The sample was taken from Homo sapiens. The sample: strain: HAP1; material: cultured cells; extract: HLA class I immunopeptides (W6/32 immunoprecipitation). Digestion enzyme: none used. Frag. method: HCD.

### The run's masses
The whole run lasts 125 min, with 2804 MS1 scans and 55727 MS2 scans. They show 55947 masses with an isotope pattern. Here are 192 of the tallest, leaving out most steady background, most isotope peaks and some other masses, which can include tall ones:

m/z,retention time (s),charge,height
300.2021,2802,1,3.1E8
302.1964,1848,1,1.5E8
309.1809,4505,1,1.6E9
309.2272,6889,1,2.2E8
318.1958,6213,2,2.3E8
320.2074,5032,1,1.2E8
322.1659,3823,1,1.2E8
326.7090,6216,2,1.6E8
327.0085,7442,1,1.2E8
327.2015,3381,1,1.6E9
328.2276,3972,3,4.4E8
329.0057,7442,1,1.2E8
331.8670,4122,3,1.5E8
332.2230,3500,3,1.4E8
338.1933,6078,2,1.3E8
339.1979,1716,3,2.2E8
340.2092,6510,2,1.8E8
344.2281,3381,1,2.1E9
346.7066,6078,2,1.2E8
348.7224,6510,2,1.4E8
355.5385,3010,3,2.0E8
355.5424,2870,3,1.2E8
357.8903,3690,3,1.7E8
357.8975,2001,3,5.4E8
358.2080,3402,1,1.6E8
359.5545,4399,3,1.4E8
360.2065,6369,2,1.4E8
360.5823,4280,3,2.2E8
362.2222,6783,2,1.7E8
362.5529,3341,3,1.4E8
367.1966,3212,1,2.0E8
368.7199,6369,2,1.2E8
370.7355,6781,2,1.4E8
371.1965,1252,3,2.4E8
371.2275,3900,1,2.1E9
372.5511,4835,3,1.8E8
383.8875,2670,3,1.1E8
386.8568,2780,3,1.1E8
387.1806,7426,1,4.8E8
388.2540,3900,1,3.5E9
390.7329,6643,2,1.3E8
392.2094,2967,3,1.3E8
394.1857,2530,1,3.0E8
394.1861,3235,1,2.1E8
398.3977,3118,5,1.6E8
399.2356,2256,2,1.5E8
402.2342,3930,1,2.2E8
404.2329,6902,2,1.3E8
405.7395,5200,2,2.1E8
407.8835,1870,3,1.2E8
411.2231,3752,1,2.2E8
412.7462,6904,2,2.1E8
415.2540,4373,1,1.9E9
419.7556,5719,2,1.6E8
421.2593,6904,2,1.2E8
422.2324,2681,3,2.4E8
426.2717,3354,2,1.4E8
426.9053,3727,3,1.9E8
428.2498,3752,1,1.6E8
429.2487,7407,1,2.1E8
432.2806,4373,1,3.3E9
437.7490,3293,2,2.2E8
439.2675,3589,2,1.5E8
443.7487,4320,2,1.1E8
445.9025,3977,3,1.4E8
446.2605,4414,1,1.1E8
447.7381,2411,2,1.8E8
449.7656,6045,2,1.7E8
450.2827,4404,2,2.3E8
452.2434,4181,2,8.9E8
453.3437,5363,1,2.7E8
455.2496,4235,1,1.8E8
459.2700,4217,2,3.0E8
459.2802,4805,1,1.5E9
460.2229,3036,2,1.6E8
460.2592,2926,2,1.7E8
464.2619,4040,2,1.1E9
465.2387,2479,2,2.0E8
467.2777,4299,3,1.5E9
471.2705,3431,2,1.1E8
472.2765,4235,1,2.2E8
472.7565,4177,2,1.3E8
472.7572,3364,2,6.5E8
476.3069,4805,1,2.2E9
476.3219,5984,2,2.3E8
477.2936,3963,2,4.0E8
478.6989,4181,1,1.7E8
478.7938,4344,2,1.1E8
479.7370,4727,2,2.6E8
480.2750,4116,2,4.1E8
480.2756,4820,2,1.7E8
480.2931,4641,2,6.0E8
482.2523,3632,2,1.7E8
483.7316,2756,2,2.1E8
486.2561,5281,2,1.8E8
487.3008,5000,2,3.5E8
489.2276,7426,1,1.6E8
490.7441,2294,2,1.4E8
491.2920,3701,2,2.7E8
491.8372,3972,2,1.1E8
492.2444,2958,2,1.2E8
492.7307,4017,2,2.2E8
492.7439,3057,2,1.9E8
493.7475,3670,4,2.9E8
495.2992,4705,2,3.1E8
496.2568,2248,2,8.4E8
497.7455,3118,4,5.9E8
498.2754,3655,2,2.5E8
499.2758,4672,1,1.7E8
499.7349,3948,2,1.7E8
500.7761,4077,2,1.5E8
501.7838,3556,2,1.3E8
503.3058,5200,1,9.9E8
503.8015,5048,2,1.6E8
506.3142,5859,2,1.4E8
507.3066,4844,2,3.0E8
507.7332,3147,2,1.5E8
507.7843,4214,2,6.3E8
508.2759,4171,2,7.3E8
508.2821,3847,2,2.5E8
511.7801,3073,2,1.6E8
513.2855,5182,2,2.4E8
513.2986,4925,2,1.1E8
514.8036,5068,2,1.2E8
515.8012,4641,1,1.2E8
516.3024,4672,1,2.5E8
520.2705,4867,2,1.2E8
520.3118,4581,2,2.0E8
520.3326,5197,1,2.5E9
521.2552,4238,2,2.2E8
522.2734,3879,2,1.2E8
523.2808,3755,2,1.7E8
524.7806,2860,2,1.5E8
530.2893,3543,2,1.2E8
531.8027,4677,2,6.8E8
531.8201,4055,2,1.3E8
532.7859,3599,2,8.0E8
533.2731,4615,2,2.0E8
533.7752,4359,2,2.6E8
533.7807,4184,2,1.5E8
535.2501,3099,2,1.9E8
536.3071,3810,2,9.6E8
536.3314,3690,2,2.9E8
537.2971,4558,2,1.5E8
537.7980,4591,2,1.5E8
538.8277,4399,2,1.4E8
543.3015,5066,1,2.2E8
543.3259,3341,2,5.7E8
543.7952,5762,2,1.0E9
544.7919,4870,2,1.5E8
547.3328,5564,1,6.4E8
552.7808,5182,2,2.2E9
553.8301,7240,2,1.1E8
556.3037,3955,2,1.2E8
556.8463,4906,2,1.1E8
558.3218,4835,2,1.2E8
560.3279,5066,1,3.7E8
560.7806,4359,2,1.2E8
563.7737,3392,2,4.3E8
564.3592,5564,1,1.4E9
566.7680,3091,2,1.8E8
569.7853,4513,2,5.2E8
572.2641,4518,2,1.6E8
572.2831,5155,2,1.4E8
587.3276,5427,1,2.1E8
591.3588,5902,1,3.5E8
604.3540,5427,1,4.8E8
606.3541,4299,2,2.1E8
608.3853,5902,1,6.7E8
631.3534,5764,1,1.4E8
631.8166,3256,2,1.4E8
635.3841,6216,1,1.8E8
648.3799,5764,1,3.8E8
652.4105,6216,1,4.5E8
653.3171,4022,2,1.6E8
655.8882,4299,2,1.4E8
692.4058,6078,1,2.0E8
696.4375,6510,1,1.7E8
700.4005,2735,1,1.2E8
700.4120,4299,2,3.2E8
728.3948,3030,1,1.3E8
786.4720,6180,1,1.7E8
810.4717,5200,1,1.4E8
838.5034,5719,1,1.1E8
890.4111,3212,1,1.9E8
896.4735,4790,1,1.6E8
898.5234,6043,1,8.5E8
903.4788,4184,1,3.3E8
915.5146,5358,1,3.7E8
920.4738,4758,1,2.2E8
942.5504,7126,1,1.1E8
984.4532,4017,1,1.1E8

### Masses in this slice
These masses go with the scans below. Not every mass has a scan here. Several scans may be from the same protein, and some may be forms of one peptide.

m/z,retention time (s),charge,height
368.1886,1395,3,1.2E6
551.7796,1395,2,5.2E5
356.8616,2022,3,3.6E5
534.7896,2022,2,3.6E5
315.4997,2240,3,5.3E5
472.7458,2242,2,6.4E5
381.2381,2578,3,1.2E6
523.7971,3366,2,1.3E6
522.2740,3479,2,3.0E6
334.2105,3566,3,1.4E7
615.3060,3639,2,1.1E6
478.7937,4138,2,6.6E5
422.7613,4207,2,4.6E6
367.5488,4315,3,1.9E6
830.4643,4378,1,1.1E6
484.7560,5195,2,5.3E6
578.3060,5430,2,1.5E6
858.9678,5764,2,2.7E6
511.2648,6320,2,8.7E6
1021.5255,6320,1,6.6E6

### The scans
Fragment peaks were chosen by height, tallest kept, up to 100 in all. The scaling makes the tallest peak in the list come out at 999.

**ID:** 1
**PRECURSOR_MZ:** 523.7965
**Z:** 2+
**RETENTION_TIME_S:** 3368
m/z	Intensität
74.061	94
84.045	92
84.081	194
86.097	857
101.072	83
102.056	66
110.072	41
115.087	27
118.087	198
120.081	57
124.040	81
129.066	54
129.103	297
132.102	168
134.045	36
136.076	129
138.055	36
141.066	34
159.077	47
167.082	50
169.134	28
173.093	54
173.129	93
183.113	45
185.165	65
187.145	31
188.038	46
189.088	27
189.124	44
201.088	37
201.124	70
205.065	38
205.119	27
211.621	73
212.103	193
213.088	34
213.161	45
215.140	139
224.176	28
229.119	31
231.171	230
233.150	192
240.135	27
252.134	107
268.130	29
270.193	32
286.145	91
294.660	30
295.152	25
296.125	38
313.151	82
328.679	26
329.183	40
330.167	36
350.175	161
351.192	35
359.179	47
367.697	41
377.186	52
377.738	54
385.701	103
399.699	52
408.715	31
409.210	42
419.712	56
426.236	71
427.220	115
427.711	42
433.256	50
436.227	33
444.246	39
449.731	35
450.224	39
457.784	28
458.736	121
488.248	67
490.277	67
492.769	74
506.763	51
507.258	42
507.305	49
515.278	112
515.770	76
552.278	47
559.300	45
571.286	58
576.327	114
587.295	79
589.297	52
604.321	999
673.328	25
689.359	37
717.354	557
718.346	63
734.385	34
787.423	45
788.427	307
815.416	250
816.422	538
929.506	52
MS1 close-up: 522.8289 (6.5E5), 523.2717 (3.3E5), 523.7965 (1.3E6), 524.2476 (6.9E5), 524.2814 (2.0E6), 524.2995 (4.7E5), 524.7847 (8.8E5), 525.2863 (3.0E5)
Call: none found

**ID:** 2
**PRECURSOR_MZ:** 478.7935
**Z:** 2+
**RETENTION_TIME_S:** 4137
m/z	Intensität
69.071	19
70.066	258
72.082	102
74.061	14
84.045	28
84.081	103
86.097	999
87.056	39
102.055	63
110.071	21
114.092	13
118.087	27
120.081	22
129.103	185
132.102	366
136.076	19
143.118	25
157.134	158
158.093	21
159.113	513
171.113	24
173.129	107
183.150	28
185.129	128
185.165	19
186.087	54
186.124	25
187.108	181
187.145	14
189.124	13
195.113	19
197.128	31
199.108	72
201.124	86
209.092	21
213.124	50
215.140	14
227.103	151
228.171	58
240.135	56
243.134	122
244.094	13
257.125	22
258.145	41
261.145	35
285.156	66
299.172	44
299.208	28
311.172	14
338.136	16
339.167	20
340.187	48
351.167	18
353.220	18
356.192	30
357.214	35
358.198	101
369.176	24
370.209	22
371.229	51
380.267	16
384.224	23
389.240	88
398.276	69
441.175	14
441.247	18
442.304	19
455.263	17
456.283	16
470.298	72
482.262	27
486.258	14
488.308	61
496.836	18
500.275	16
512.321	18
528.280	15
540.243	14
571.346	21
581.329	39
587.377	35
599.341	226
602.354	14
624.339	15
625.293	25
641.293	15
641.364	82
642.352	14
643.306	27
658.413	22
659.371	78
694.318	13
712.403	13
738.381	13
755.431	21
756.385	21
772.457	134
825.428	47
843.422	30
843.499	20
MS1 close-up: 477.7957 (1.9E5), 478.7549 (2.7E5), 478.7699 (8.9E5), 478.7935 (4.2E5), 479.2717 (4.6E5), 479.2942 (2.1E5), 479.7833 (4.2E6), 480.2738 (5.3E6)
Call: IANAVVKEL - 99%
Source protein: DNA mismatch repair protein Msh6 (MSH6, P52701)
Labelled peaks: 72.082 (imm V) | 84.045 (imm E-H2O) | 84.081 (imm K-NH3) | 86.097 (imm L/I) | 87.056 (imm N) | 102.055 (imm E) | 114.092 (y1-H2O) | 132.102 (y1) | 157.134 (a2) | 185.129 (b2) | 243.134 (y2-H2O) | 257.125 (int(ANA)) | 261.145 (y2) | 285.156 (int(NAV)) | 299.172 (b3) | 356.192 (int(ANAV)) | 357.214 (int(VKE)) | 370.209 (b4) | 371.229 (y3-H2O) | 384.224 (int(NAVV)) | 389.240 (y3) | 398.276 (int(AVVK)) | 456.283 (int(VVKE)) | 470.298 (y4-H2O) | 488.308 (y4) | 587.377 (y5) | 658.413 (y6) | 755.431 (y7-NH3) | 772.457 (y7) | 843.499 (y8)

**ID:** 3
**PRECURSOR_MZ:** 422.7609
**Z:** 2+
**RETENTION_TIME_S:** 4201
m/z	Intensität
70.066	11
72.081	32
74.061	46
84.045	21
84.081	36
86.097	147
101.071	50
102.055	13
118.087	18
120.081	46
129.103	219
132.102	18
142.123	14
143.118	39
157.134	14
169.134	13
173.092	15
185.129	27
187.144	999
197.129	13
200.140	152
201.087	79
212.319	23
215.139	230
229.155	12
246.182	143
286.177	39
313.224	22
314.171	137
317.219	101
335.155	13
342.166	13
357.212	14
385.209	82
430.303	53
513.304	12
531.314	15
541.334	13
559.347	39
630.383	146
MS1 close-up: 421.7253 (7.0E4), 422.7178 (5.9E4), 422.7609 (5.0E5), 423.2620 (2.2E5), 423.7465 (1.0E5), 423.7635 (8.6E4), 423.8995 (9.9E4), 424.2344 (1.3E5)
Call: TLAEIAKV - 99%
Source protein: Non-POU domain-containing octamer-binding protein (NONO, Q15233)
Labelled peaks: 72.081 (imm V) | 74.061 (a1) | 84.045 (imm E-H2O) | 84.081 (imm K-NH3) | 86.097 (imm L/I) | 102.055 (imm E) | 118.087 (y1) | 157.134 (int(LA-CO)) | 173.092 (int(AE-CO)) | 185.129 (int(LA)) | 187.144 (a2) | 197.129 (b2-H2O) | 200.140 (int(AK)) | 201.087 (int(AE)) | 215.139 (b2) | 229.155 (y2-NH3) | 246.182 (y2) | 286.177 (b3) | 313.224 (int(IAK)) | 314.171 (int(LAE)) | 317.219 (y3) | 385.209 (int(AEIA)) | 430.303 (y4) | 541.334 (y5-H2O) | 559.347 (y5) | 630.383 (y6)

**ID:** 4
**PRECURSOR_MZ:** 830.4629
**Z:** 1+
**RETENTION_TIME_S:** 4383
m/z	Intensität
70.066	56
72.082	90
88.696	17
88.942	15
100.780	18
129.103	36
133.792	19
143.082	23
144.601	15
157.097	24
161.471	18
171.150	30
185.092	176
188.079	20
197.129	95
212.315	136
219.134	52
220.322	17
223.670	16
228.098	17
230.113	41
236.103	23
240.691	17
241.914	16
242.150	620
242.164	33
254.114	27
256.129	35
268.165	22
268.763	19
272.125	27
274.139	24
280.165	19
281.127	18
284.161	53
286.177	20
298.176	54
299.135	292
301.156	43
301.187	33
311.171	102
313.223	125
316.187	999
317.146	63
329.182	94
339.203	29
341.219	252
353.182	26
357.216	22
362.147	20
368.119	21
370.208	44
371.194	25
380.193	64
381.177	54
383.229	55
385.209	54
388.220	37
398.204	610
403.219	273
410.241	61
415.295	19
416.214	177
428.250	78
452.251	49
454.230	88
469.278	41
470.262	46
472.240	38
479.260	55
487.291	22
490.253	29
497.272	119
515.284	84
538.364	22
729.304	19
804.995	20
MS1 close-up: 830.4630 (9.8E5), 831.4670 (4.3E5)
Call: AAVVSSPSL - 99%
Source protein: Pseudouridylate synthase TRUB1 (TRUB1, Q8WWH5)
Labelled peaks: 70.066 (imm P) | 72.082 (imm V) | 143.082 (b2) | 157.097 (int(SP-CO)) | 185.092 (int(SP)) | 219.134 (y2) | 242.150 (b3) | 254.114 (int(SSP-H2O)) | 256.129 (int(VSS-H2O)) | 268.165 (int(VVS-H2O)) | 272.125 (int(SSP)) | 274.139 (int(VSS)) | 286.177 (int(VVS)) | 298.176 (y3-H2O) | 313.223 (a4) | 316.187 (y3) | 341.219 (b4) | 357.216 (int(AVVS)) | 371.194 (int(VSSP)) | 385.209 (y4-H2O) | 403.219 (y4) | 410.241 (b5-H2O) | 428.250 (b5) | 472.240 (y5-H2O) | 487.291 (a6) | 490.253 (y5) | 497.272 (b6-H2O) | 515.284 (b6)

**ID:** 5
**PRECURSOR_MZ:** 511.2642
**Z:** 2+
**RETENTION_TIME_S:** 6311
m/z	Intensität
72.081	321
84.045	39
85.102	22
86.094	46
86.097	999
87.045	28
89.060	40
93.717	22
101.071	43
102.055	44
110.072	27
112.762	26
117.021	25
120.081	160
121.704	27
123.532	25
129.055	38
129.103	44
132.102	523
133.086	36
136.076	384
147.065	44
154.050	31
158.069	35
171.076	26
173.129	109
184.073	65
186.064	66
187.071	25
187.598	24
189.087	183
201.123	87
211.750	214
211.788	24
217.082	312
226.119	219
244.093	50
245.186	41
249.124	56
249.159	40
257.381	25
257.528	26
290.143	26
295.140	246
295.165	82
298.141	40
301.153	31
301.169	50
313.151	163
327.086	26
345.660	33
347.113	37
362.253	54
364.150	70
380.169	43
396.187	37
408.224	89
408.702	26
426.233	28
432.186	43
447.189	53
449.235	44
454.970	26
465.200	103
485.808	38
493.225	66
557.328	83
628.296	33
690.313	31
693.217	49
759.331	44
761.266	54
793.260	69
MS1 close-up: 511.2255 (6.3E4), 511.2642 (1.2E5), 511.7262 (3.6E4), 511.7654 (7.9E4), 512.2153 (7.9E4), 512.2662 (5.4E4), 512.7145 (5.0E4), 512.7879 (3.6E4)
Call: SEFTPQSIL - 99%
Source protein: Protein ELYS (AHCTF1, Q8WYP5)
Labelled peaks: 84.045 (imm E-H2O) | 86.097 (imm L/I) | 101.071 (imm Q) | 102.055 (imm E) | 120.081 (imm F) | 132.102 (y1) | 173.129 (int(SI-CO)) | 189.087 (a2) | 201.123 (int(SI)) | 217.082 (b2) | 226.119 (int(PQ)) | 245.186 (y2) | 249.124 (int(FT)) | 295.140 (int(PQS-H2O)) | 313.151 (int(PQS)) | 364.150 (b3) | 426.233 (int(PQSI)) | 447.189 (b4-H2O) | 465.200 (b4) | 557.328 (y5) | 690.313 (b6) | 759.331 (b7-H2O)

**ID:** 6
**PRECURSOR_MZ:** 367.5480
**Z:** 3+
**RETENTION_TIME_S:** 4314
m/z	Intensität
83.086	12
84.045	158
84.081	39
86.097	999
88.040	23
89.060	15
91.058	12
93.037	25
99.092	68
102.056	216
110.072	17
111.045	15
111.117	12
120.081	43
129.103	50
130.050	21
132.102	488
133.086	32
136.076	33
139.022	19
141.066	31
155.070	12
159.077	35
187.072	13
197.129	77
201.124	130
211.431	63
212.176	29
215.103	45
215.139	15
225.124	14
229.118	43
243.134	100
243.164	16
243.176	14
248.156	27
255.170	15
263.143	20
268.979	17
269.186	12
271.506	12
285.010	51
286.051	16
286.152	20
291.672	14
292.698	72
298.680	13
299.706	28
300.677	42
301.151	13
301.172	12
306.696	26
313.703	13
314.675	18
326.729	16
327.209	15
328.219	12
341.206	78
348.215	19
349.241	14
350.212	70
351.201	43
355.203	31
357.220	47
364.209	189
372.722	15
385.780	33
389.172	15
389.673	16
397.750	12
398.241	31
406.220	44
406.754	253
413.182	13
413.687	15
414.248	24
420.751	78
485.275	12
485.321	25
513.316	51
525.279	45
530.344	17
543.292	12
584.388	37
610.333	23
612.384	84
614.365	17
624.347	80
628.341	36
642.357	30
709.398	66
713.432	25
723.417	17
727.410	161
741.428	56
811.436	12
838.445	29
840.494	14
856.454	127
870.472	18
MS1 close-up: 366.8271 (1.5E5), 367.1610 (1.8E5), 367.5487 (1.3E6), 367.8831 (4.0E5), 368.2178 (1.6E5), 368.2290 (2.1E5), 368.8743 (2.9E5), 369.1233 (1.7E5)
Call: REKVVDIEI - 50%; alternatively REKVVDIEL - 50%
These differ only by I and L, which have the same mass.
Source protein: Phosphatidate phosphatase LPIN1 (LPIN1, Q14693) (or a close relative)
Labelled peaks, taking the likeliest candidate: 84.045 (imm E-H2O) | 84.081 (imm K-NH3) | 86.097 (imm L/I) | 88.040 (imm D) | 102.056 (imm E) | 132.102 (y1) | 201.124 (int(DI-CO)) | 215.103 (int(VD)) | 229.118 (int(DI)) | 243.134 (y2-H2O) | 248.156 (b4-H2O^2) | 286.152 (b2) | 306.696 (b5^2) | 355.203 (b6-H2O^2) | 364.209 (b6^2) | 414.248 (b3) | 420.751 (b7^2) | 485.275 (b8^2) | 485.321 (a4) | 513.316 (b4) | 584.388 (a5) | 612.384 (b5) | 709.398 (b6-H2O) | 727.410 (b6) | 840.494 (b7)

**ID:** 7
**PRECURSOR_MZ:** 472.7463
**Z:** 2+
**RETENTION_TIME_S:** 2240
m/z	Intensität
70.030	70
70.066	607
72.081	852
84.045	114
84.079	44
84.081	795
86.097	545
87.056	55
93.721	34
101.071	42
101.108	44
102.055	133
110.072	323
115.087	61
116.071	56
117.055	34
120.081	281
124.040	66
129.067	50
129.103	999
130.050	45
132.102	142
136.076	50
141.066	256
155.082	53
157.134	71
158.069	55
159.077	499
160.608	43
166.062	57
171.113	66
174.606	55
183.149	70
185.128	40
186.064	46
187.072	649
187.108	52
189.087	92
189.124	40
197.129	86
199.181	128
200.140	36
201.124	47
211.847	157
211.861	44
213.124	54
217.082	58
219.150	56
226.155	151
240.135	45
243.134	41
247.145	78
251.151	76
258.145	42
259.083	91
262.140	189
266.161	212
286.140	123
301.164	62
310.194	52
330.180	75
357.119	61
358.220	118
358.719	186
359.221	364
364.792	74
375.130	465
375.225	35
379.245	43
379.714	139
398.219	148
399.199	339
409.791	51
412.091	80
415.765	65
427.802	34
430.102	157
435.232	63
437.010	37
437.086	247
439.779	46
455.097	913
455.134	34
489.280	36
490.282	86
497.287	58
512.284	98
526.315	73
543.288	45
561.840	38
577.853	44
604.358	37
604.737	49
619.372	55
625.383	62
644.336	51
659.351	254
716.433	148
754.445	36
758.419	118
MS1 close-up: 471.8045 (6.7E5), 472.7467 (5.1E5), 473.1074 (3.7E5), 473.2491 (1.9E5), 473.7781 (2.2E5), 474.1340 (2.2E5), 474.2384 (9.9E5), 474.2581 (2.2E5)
Call: GEVFIHKD - 95%
Source protein: Non-POU domain-containing octamer-binding protein (NONO, Q15233)
Labelled peaks: 72.081 (imm V) | 84.045 (imm E-H2O) | 84.081 (imm K-NH3) | 86.097 (imm L/I) | 101.108 (imm K) | 102.055 (imm E) | 110.072 (imm H) | 120.081 (imm F) | 159.077 (a2) | 187.072 (b2) | 258.145 (a3) | 262.140 (y2) | 286.140 (b3) | 330.180 (y5^2) | 379.245 (int(IHK)) | 379.714 (y6^2) | 398.219 (int(FIH)) | 399.199 (y3) | 435.232 (y7-H2O^2) | 497.287 (int(VFIH)) | 512.284 (y4) | 526.315 (int(FIHK)) | 659.351 (y5) | 758.419 (y6)

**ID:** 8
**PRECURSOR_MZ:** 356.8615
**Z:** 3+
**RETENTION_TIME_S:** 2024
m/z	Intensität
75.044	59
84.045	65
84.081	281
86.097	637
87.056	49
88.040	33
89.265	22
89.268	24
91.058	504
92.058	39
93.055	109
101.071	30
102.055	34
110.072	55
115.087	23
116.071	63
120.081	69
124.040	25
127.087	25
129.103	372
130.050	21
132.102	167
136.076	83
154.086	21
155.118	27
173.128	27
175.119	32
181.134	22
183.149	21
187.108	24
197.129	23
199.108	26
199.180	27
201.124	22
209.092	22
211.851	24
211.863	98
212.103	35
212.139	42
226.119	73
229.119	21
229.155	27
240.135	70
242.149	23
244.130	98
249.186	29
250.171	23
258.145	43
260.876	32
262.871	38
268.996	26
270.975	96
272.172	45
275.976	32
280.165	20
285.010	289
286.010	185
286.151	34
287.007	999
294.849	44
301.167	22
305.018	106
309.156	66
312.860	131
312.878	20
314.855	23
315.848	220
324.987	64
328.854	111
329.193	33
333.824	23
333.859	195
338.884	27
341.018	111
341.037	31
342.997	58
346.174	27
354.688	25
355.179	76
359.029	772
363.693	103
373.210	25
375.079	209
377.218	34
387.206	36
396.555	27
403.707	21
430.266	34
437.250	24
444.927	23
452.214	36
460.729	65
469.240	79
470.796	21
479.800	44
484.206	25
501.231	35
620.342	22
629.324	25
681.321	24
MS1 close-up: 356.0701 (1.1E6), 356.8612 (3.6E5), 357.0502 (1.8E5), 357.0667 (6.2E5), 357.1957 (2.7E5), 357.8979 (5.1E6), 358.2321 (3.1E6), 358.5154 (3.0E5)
Call: KEQDKPPNL - 99%
Source protein: Peptidyl-prolyl cis-trans isomerase-like 4 (PPIL4, Q8WUA2)
Labelled peaks: 84.045 (imm E-H2O) | 84.081 (imm K-NH3) | 86.097 (imm L/I) | 87.056 (imm N) | 88.040 (imm D) | 101.071 (imm Q) | 102.055 (imm E) | 132.102 (y1) | 229.119 (y2-NH3) | 240.135 (b2-H2O) | 258.145 (b2) | 354.688 (b6-H2O^2) | 355.179 (b6-NH3^2) | 363.693 (b6^2) | 403.707 (b7-NH3^2) | 460.729 (b8-NH3^2) | 469.240 (b8^2) | 484.206 (b4-NH3) | 501.231 (b4) | 629.324 (b5)

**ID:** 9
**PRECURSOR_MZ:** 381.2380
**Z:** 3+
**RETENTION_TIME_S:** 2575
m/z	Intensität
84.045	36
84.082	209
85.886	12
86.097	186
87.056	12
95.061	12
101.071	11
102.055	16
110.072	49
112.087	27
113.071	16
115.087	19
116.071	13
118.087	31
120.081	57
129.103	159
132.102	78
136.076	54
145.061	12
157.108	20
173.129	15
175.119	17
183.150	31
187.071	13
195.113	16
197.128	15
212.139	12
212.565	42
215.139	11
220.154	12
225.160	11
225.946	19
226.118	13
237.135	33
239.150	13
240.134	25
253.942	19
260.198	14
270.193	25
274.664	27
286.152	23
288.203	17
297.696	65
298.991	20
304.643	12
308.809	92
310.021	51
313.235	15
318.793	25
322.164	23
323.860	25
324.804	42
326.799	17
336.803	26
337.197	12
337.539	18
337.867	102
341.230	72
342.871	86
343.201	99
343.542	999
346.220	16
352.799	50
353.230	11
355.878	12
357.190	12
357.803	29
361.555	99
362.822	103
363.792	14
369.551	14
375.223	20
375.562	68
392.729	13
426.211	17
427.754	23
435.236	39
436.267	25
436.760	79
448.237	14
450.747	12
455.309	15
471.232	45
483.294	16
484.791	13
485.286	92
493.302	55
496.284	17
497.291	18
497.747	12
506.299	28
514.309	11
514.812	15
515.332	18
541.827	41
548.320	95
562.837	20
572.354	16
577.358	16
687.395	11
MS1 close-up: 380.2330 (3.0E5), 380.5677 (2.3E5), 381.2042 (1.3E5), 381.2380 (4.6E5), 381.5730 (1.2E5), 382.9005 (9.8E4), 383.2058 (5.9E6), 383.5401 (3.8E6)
Call: RIAPRPYRL - 99%
Source protein: Protein SON (SON, P18583)
Labelled peaks: 86.097 (imm L/I) | 112.087 (imm R-NH3) | 132.102 (y1) | 136.076 (imm Y) | 270.193 (b2) | 274.664 (y4^2) | 288.203 (y2) | 297.696 (b5^2) | 313.235 (a3) | 341.230 (b3) | 346.220 (b6^2) | 375.562 (p-NH3^3) | 392.729 (y6-NH3^2) | 427.754 (b7^2) | 436.760 (y7^2) | 484.791 (y8-NH3^2) | 493.302 (y8^2) | 497.291 (b8-NH3^2) | 548.320 (y4) | 577.358 (b5-NH3) | 687.395 (y5-NH3)

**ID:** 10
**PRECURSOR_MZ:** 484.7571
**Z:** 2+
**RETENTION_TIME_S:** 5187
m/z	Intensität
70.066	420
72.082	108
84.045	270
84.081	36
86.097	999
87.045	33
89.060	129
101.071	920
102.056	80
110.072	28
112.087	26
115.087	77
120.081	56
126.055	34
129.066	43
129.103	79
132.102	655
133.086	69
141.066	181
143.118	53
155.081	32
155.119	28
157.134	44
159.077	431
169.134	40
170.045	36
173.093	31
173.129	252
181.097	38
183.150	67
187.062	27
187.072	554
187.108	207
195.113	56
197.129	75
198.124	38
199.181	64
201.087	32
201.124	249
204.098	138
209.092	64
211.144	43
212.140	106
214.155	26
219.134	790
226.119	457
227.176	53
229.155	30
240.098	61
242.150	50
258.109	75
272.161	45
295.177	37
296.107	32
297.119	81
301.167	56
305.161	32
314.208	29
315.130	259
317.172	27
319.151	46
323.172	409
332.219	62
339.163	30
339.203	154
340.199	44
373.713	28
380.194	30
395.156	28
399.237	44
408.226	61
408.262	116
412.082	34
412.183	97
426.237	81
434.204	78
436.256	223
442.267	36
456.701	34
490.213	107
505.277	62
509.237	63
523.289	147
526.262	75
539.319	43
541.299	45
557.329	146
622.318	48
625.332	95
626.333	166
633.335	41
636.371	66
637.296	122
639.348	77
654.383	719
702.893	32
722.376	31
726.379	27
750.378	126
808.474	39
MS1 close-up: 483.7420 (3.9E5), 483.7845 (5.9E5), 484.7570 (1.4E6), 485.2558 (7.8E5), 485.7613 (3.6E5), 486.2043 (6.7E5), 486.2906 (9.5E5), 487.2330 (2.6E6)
Call: GEQPPQLSL - 99%
Source protein: Phosphatidate phosphatase LPIN1 (LPIN1, Q14693)
Labelled peaks: 70.066 (imm P) | 84.045 (imm E-H2O) | 86.097 (imm L/I) | 101.071 (imm Q) | 102.056 (imm E) | 132.102 (y1) | 159.077 (a2) | 187.072 (b2) | 195.113 (int(PP)) | 198.124 (int(QP-CO)) | 201.124 (y2-H2O) | 214.155 (int(QL-CO)) | 219.134 (y2) | 226.119 (int(QP)) | 240.098 (int(EQ-H2O)) | 242.150 (int(QL)) | 258.109 (int(EQ)) | 297.119 (b3-H2O) | 314.208 (y3-H2O) | 315.130 (b3) | 323.172 (int(QPP)) | 332.219 (y3) | 339.203 (int(PQL)) | 395.156 (b4-NH3) | 412.183 (b4) | 426.237 (int(PQLS)) | 436.256 (int(PPQL)) | 442.267 (y4-H2O) | 509.237 (b5) | 523.289 (int(PPQLS)) | 539.319 (y5-H2O) | 557.329 (y5) | 636.371 (y6-H2O) | 637.296 (b6) | 654.383 (y6) | 750.378 (b7)

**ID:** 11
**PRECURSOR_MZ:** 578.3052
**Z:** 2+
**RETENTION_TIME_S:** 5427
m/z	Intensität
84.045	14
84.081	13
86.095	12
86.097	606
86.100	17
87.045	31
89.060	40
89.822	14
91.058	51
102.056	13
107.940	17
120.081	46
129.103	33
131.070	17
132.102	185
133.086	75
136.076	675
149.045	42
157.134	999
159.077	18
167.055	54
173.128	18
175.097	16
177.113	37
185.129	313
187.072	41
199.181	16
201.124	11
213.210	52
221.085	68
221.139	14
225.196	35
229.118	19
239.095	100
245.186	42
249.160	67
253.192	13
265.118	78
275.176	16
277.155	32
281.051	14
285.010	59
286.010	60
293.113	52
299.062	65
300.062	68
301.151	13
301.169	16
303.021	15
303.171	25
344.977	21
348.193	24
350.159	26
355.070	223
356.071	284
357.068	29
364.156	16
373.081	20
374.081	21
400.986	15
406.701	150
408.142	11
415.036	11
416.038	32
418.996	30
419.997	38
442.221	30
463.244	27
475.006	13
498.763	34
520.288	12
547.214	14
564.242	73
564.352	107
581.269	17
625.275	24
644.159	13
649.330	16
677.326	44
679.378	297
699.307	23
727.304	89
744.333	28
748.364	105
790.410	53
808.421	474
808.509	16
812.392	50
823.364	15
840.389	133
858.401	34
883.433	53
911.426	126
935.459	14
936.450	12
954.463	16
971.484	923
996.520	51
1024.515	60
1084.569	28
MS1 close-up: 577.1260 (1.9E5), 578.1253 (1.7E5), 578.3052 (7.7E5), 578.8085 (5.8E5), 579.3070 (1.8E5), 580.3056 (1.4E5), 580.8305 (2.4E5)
Call: ALYEDRYLL - 99%
Source protein: Argininosuccinate synthase (ASS1, P00966)
Labelled peaks: 84.045 (imm E-H2O) | 86.097 (imm L/I) | 102.056 (imm E) | 132.102 (y1) | 136.076 (imm Y) | 157.134 (a2) | 185.129 (b2) | 245.186 (y2) | 249.160 (int(LY-CO)) | 265.118 (int(YE-CO)) | 277.155 (int(LY)) | 293.113 (int(YE)) | 348.193 (b3) | 408.142 (int(YED)) | 564.242 (int(YEDR)) | 564.352 (y4) | 679.378 (y5) | 748.364 (b6) | 790.410 (y6-H2O) | 808.421 (y6) | 883.433 (a7) | 911.426 (b7) | 954.463 (y7-NH3) | 971.484 (y7) | 996.520 (a8) | 1024.515 (b8) | 1084.569 (y8)

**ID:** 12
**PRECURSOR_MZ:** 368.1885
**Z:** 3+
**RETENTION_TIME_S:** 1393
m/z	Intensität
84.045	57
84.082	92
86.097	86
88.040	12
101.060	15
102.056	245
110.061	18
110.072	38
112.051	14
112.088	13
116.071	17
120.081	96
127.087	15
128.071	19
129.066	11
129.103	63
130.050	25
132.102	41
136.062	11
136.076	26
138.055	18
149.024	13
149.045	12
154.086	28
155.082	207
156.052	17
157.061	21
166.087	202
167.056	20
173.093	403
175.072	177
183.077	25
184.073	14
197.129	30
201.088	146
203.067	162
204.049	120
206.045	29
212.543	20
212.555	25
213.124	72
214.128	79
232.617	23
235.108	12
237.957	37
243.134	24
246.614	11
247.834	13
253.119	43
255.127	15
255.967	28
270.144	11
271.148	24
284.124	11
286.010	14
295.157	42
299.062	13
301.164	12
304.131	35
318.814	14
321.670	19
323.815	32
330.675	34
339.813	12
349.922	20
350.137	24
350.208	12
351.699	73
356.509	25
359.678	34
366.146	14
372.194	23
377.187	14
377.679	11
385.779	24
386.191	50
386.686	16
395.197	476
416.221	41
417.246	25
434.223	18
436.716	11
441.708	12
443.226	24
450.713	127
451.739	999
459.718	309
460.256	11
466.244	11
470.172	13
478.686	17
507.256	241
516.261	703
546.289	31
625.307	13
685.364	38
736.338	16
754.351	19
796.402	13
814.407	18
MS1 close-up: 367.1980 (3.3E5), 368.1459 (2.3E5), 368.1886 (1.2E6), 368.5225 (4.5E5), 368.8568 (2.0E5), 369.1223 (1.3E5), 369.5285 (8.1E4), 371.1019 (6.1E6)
Call: AEAEREREL - 99%
Source protein: Structural maintenance of chromosomes protein 2 (SMC2, O95347)
Labelled peaks: 84.045 (imm E-H2O) | 86.097 (imm L/I) | 102.056 (imm E) | 112.088 (imm R-NH3) | 132.102 (y1) | 173.093 (a2) | 183.077 (b2-H2O) | 201.088 (b2) | 243.134 (y2-H2O) | 351.699 (y5^2) | 416.221 (y6^2) | 417.246 (y3) | 443.226 (y7-NH3^2) | 451.739 (y7^2) | 507.256 (y8-H2O^2) | 516.261 (y8^2) | 546.289 (y4) | 685.364 (y5-NH3) | 814.407 (y6-NH3)

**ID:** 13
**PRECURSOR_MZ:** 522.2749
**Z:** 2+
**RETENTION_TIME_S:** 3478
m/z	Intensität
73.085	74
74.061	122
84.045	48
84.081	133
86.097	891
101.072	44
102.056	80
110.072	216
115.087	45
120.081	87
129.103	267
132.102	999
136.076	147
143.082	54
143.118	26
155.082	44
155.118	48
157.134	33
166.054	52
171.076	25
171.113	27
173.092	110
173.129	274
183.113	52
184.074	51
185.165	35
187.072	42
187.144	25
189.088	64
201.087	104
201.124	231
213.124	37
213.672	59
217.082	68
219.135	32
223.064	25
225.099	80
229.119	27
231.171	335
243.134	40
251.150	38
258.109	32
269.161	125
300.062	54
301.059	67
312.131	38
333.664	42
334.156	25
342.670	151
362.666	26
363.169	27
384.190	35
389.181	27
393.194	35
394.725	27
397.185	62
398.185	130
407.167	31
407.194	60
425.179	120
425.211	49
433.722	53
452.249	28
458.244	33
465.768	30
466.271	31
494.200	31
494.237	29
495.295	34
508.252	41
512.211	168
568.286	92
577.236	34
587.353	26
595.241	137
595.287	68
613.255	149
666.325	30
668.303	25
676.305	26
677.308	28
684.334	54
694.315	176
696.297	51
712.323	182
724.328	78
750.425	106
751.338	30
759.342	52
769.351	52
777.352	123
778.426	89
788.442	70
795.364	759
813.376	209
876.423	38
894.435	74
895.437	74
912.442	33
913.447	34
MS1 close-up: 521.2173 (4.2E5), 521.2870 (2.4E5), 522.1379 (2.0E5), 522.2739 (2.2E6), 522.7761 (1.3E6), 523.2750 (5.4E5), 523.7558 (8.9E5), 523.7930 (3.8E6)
Call: AESHSTVTVL - 99%
Source protein: Insulin-like growth factor-binding protein-like 1 (IGFBPL1, Q8WX77)
Labelled peaks: 74.061 (imm T) | 84.045 (imm E-H2O) | 86.097 (imm L/I) | 102.056 (imm E) | 110.072 (imm H) | 132.102 (y1) | 171.076 (int(ST-H2O)) | 173.092 (a2) | 173.129 (int(TV-CO)) | 183.113 (int(TV-H2O)) | 189.088 (int(ST)) | 201.087 (b2) | 201.124 (int(TV)) | 217.082 (int(ES)) | 225.099 (int(SH)) | 231.171 (y2) | 312.131 (int(SHS)) | 397.185 (a4) | 398.185 (b8-H2O^2) | 407.167 (b4-H2O) | 407.194 (b8^2) | 425.179 (b4) | 494.200 (b5-H2O) | 512.211 (b5) | 613.255 (b6) | 684.334 (a7) | 694.315 (b7-H2O) | 712.323 (b7) | 795.364 (b8-H2O) | 813.376 (b8) | 894.435 (b9-H2O) | 895.437 (b9-H2O iso1) | 912.442 (b9) | 913.447 (b9 iso1)

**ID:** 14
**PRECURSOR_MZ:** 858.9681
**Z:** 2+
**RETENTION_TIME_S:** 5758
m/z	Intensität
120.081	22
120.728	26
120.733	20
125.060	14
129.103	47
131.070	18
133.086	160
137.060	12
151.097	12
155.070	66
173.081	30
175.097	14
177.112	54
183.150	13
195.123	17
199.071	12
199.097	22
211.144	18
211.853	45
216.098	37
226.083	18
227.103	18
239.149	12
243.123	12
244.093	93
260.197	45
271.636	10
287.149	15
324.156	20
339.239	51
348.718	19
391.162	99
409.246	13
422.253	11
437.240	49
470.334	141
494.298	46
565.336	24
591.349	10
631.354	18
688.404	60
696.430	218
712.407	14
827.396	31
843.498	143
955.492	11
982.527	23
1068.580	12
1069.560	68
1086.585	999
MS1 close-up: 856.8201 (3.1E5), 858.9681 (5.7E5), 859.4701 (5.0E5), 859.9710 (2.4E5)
Call: no peptide assigned

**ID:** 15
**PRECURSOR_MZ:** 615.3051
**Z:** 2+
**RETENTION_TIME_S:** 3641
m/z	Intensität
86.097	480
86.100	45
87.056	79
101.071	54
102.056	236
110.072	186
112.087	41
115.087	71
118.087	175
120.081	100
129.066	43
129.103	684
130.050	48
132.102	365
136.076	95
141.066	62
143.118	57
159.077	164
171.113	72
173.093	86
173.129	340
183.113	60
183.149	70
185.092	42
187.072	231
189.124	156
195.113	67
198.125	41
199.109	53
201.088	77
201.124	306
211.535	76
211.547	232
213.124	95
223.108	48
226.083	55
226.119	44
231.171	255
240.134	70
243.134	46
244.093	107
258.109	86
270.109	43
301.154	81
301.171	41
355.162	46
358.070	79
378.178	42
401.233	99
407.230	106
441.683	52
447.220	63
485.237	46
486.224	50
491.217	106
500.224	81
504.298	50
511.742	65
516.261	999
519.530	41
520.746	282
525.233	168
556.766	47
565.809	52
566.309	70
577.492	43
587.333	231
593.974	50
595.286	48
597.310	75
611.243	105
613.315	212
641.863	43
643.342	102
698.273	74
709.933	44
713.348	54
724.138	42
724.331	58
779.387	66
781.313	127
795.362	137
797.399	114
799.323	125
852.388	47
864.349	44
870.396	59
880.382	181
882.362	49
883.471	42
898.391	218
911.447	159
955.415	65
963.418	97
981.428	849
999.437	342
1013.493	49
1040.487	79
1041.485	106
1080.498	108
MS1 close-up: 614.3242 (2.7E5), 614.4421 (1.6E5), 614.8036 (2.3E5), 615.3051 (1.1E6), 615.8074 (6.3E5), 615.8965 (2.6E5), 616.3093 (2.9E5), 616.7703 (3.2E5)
Relative to scan 13, this peptide measures about 186.06 Da heavier. Recurring here: that scan's y1 and y2. Shifted by that mass: that scan's b4 to 611.243 (b6 here), b5 to 698.273 (b7 here), b6 to 799.323 (b8 here), b7 to 898.391 (b9 here), b8 to 999.437 (b10 here).
Call: GEAESHSTVTVL - 99%
Source protein: Insulin-like growth factor-binding protein-like 1 (IGFBPL1, Q8WX77)
Labelled peaks: 86.097 (imm L/I) | 102.056 (imm E) | 110.072 (imm H) | 132.102 (y1) | 159.077 (a2) | 187.072 (b2) | 231.171 (y2) | 258.109 (b3) | 491.217 (b10-H2O^2) | 500.224 (b10^2) | 611.243 (b6) | 698.273 (b7) | 781.313 (b8-H2O) | 799.323 (b8) | 870.396 (a9) | 880.382 (b9-H2O) | 898.391 (b9) | 981.428 (b10-H2O) | 999.437 (b10) | 1080.498 (b11-H2O)

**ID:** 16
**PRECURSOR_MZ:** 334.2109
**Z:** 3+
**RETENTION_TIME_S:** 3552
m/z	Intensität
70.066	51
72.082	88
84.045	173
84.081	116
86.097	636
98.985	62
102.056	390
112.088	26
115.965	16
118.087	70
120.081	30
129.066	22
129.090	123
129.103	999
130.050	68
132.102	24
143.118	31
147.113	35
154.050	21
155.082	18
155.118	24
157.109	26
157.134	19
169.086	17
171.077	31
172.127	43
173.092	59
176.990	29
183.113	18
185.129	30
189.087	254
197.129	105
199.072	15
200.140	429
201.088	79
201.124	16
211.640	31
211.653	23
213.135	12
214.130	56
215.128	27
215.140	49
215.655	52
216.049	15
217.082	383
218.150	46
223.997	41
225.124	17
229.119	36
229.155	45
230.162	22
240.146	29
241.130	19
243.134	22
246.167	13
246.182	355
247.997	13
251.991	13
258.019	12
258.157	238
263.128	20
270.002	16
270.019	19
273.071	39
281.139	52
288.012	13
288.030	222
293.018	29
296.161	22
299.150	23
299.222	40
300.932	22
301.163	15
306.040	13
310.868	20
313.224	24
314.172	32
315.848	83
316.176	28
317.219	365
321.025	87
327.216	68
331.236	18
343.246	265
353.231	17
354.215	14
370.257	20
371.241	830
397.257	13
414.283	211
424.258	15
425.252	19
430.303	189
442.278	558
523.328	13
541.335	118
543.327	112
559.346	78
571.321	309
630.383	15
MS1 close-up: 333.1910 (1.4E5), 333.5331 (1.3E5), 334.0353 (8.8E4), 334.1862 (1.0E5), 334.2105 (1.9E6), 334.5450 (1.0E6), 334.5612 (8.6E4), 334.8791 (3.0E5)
Relative to scan 3, this peptide measures about 156.10 Da heavier. Recurring here: that scan's y1, y2, y3, y4, y5 and y6. Shifted by that mass: that scan's b2 to 371.241 (b3 here), b3 to 442.278 (b4 here).
Call: RTLAEIAKV - 99%
Source protein: Non-POU domain-containing octamer-binding protein (NONO, Q15233)
Labelled peaks: 72.082 (imm V) | 84.045 (imm E-H2O) | 84.081 (imm K-NH3) | 86.097 (imm L/I) | 102.056 (imm E) | 112.088 (imm R-NH3) | 118.087 (y1) | 157.134 (int(LA-CO)) | 173.092 (int(AE-CO)) | 185.129 (int(LA)) | 197.129 (int(TL-H2O)) | 200.140 (int(AK)) | 201.088 (int(AE)) | 215.140 (int(TL)) | 215.655 (y4^2) | 225.124 (int(EI-H2O)) | 229.155 (y2-NH3) | 230.162 (a2) | 240.146 (b2-H2O) | 241.130 (b2-NH3) | 243.134 (int(EI)) | 246.182 (y2) | 258.157 (b2) | 296.161 (int(LAE-H2O)) | 313.224 (int(IAK)) | 314.172 (int(LAE)) | 317.219 (y3) | 343.246 (a3) | 353.231 (b3-H2O) | 354.215 (b3-NH3) | 371.241 (b3) | 414.283 (a4) | 425.252 (b4-NH3) | 430.303 (y4) | 442.278 (b4) | 541.335 (y5-H2O) | 543.327 (a5) | 559.346 (y5) | 571.321 (b5) | 630.383 (y6)

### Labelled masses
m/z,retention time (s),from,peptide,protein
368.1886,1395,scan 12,AEAEREREL,SMC2
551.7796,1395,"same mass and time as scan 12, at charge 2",AEAEREREL,SMC2
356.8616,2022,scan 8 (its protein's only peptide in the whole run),KEQDKPPNL,PPIL4 (rests on one peptide)
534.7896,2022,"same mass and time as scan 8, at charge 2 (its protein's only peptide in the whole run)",KEQDKPPNL,PPIL4 (rests on one peptide)
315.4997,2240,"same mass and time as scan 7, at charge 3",GEVFIHKD,NONO
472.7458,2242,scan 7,GEVFIHKD,NONO
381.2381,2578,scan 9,RIAPRPYRL,SON
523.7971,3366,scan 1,unassigned,-
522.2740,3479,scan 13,AESHSTVTVL,IGFBPL1
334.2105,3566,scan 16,RTLAEIAKV,NONO
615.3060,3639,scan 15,GEAESHSTVTVL,IGFBPL1
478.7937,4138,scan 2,IANAVVKEL,MSH6
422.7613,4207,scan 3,TLAEIAKV,NONO
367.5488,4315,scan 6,REKVVDIEI (I or L uncertain),LPIN1 (or a close relative)
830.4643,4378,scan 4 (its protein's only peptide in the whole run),AAVVSSPSL,TRUB1 (rests on one peptide)
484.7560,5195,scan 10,GEQPPQLSL,LPIN1
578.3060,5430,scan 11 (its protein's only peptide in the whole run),ALYEDRYLL,ASS1 (rests on one peptide)
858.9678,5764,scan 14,unassigned,-
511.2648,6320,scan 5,SEFTPQSIL,AHCTF1
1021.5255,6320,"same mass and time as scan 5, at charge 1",SEFTPQSIL,AHCTF1

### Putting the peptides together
- Scans 3, 7 and 16: 3 peptides of Non-POU domain-containing octamer-binding protein (NONO, Q15233). These scans cover residues 101-108 and 119-127 of its 471 residues.
- Scans 6 and 10: 2 peptides of Phosphatidate phosphatase LPIN1 (LPIN1, Q14693). These scans cover residues 61-69 and 582-590 of its 890 residues. 1 of the peptides could also come from a close relative.
- Scans 13 and 15: 2 peptides of Insulin-like growth factor-binding protein-like 1 (IGFBPL1, Q8WX77). These scans cover residues 250-261 of its 278 residues.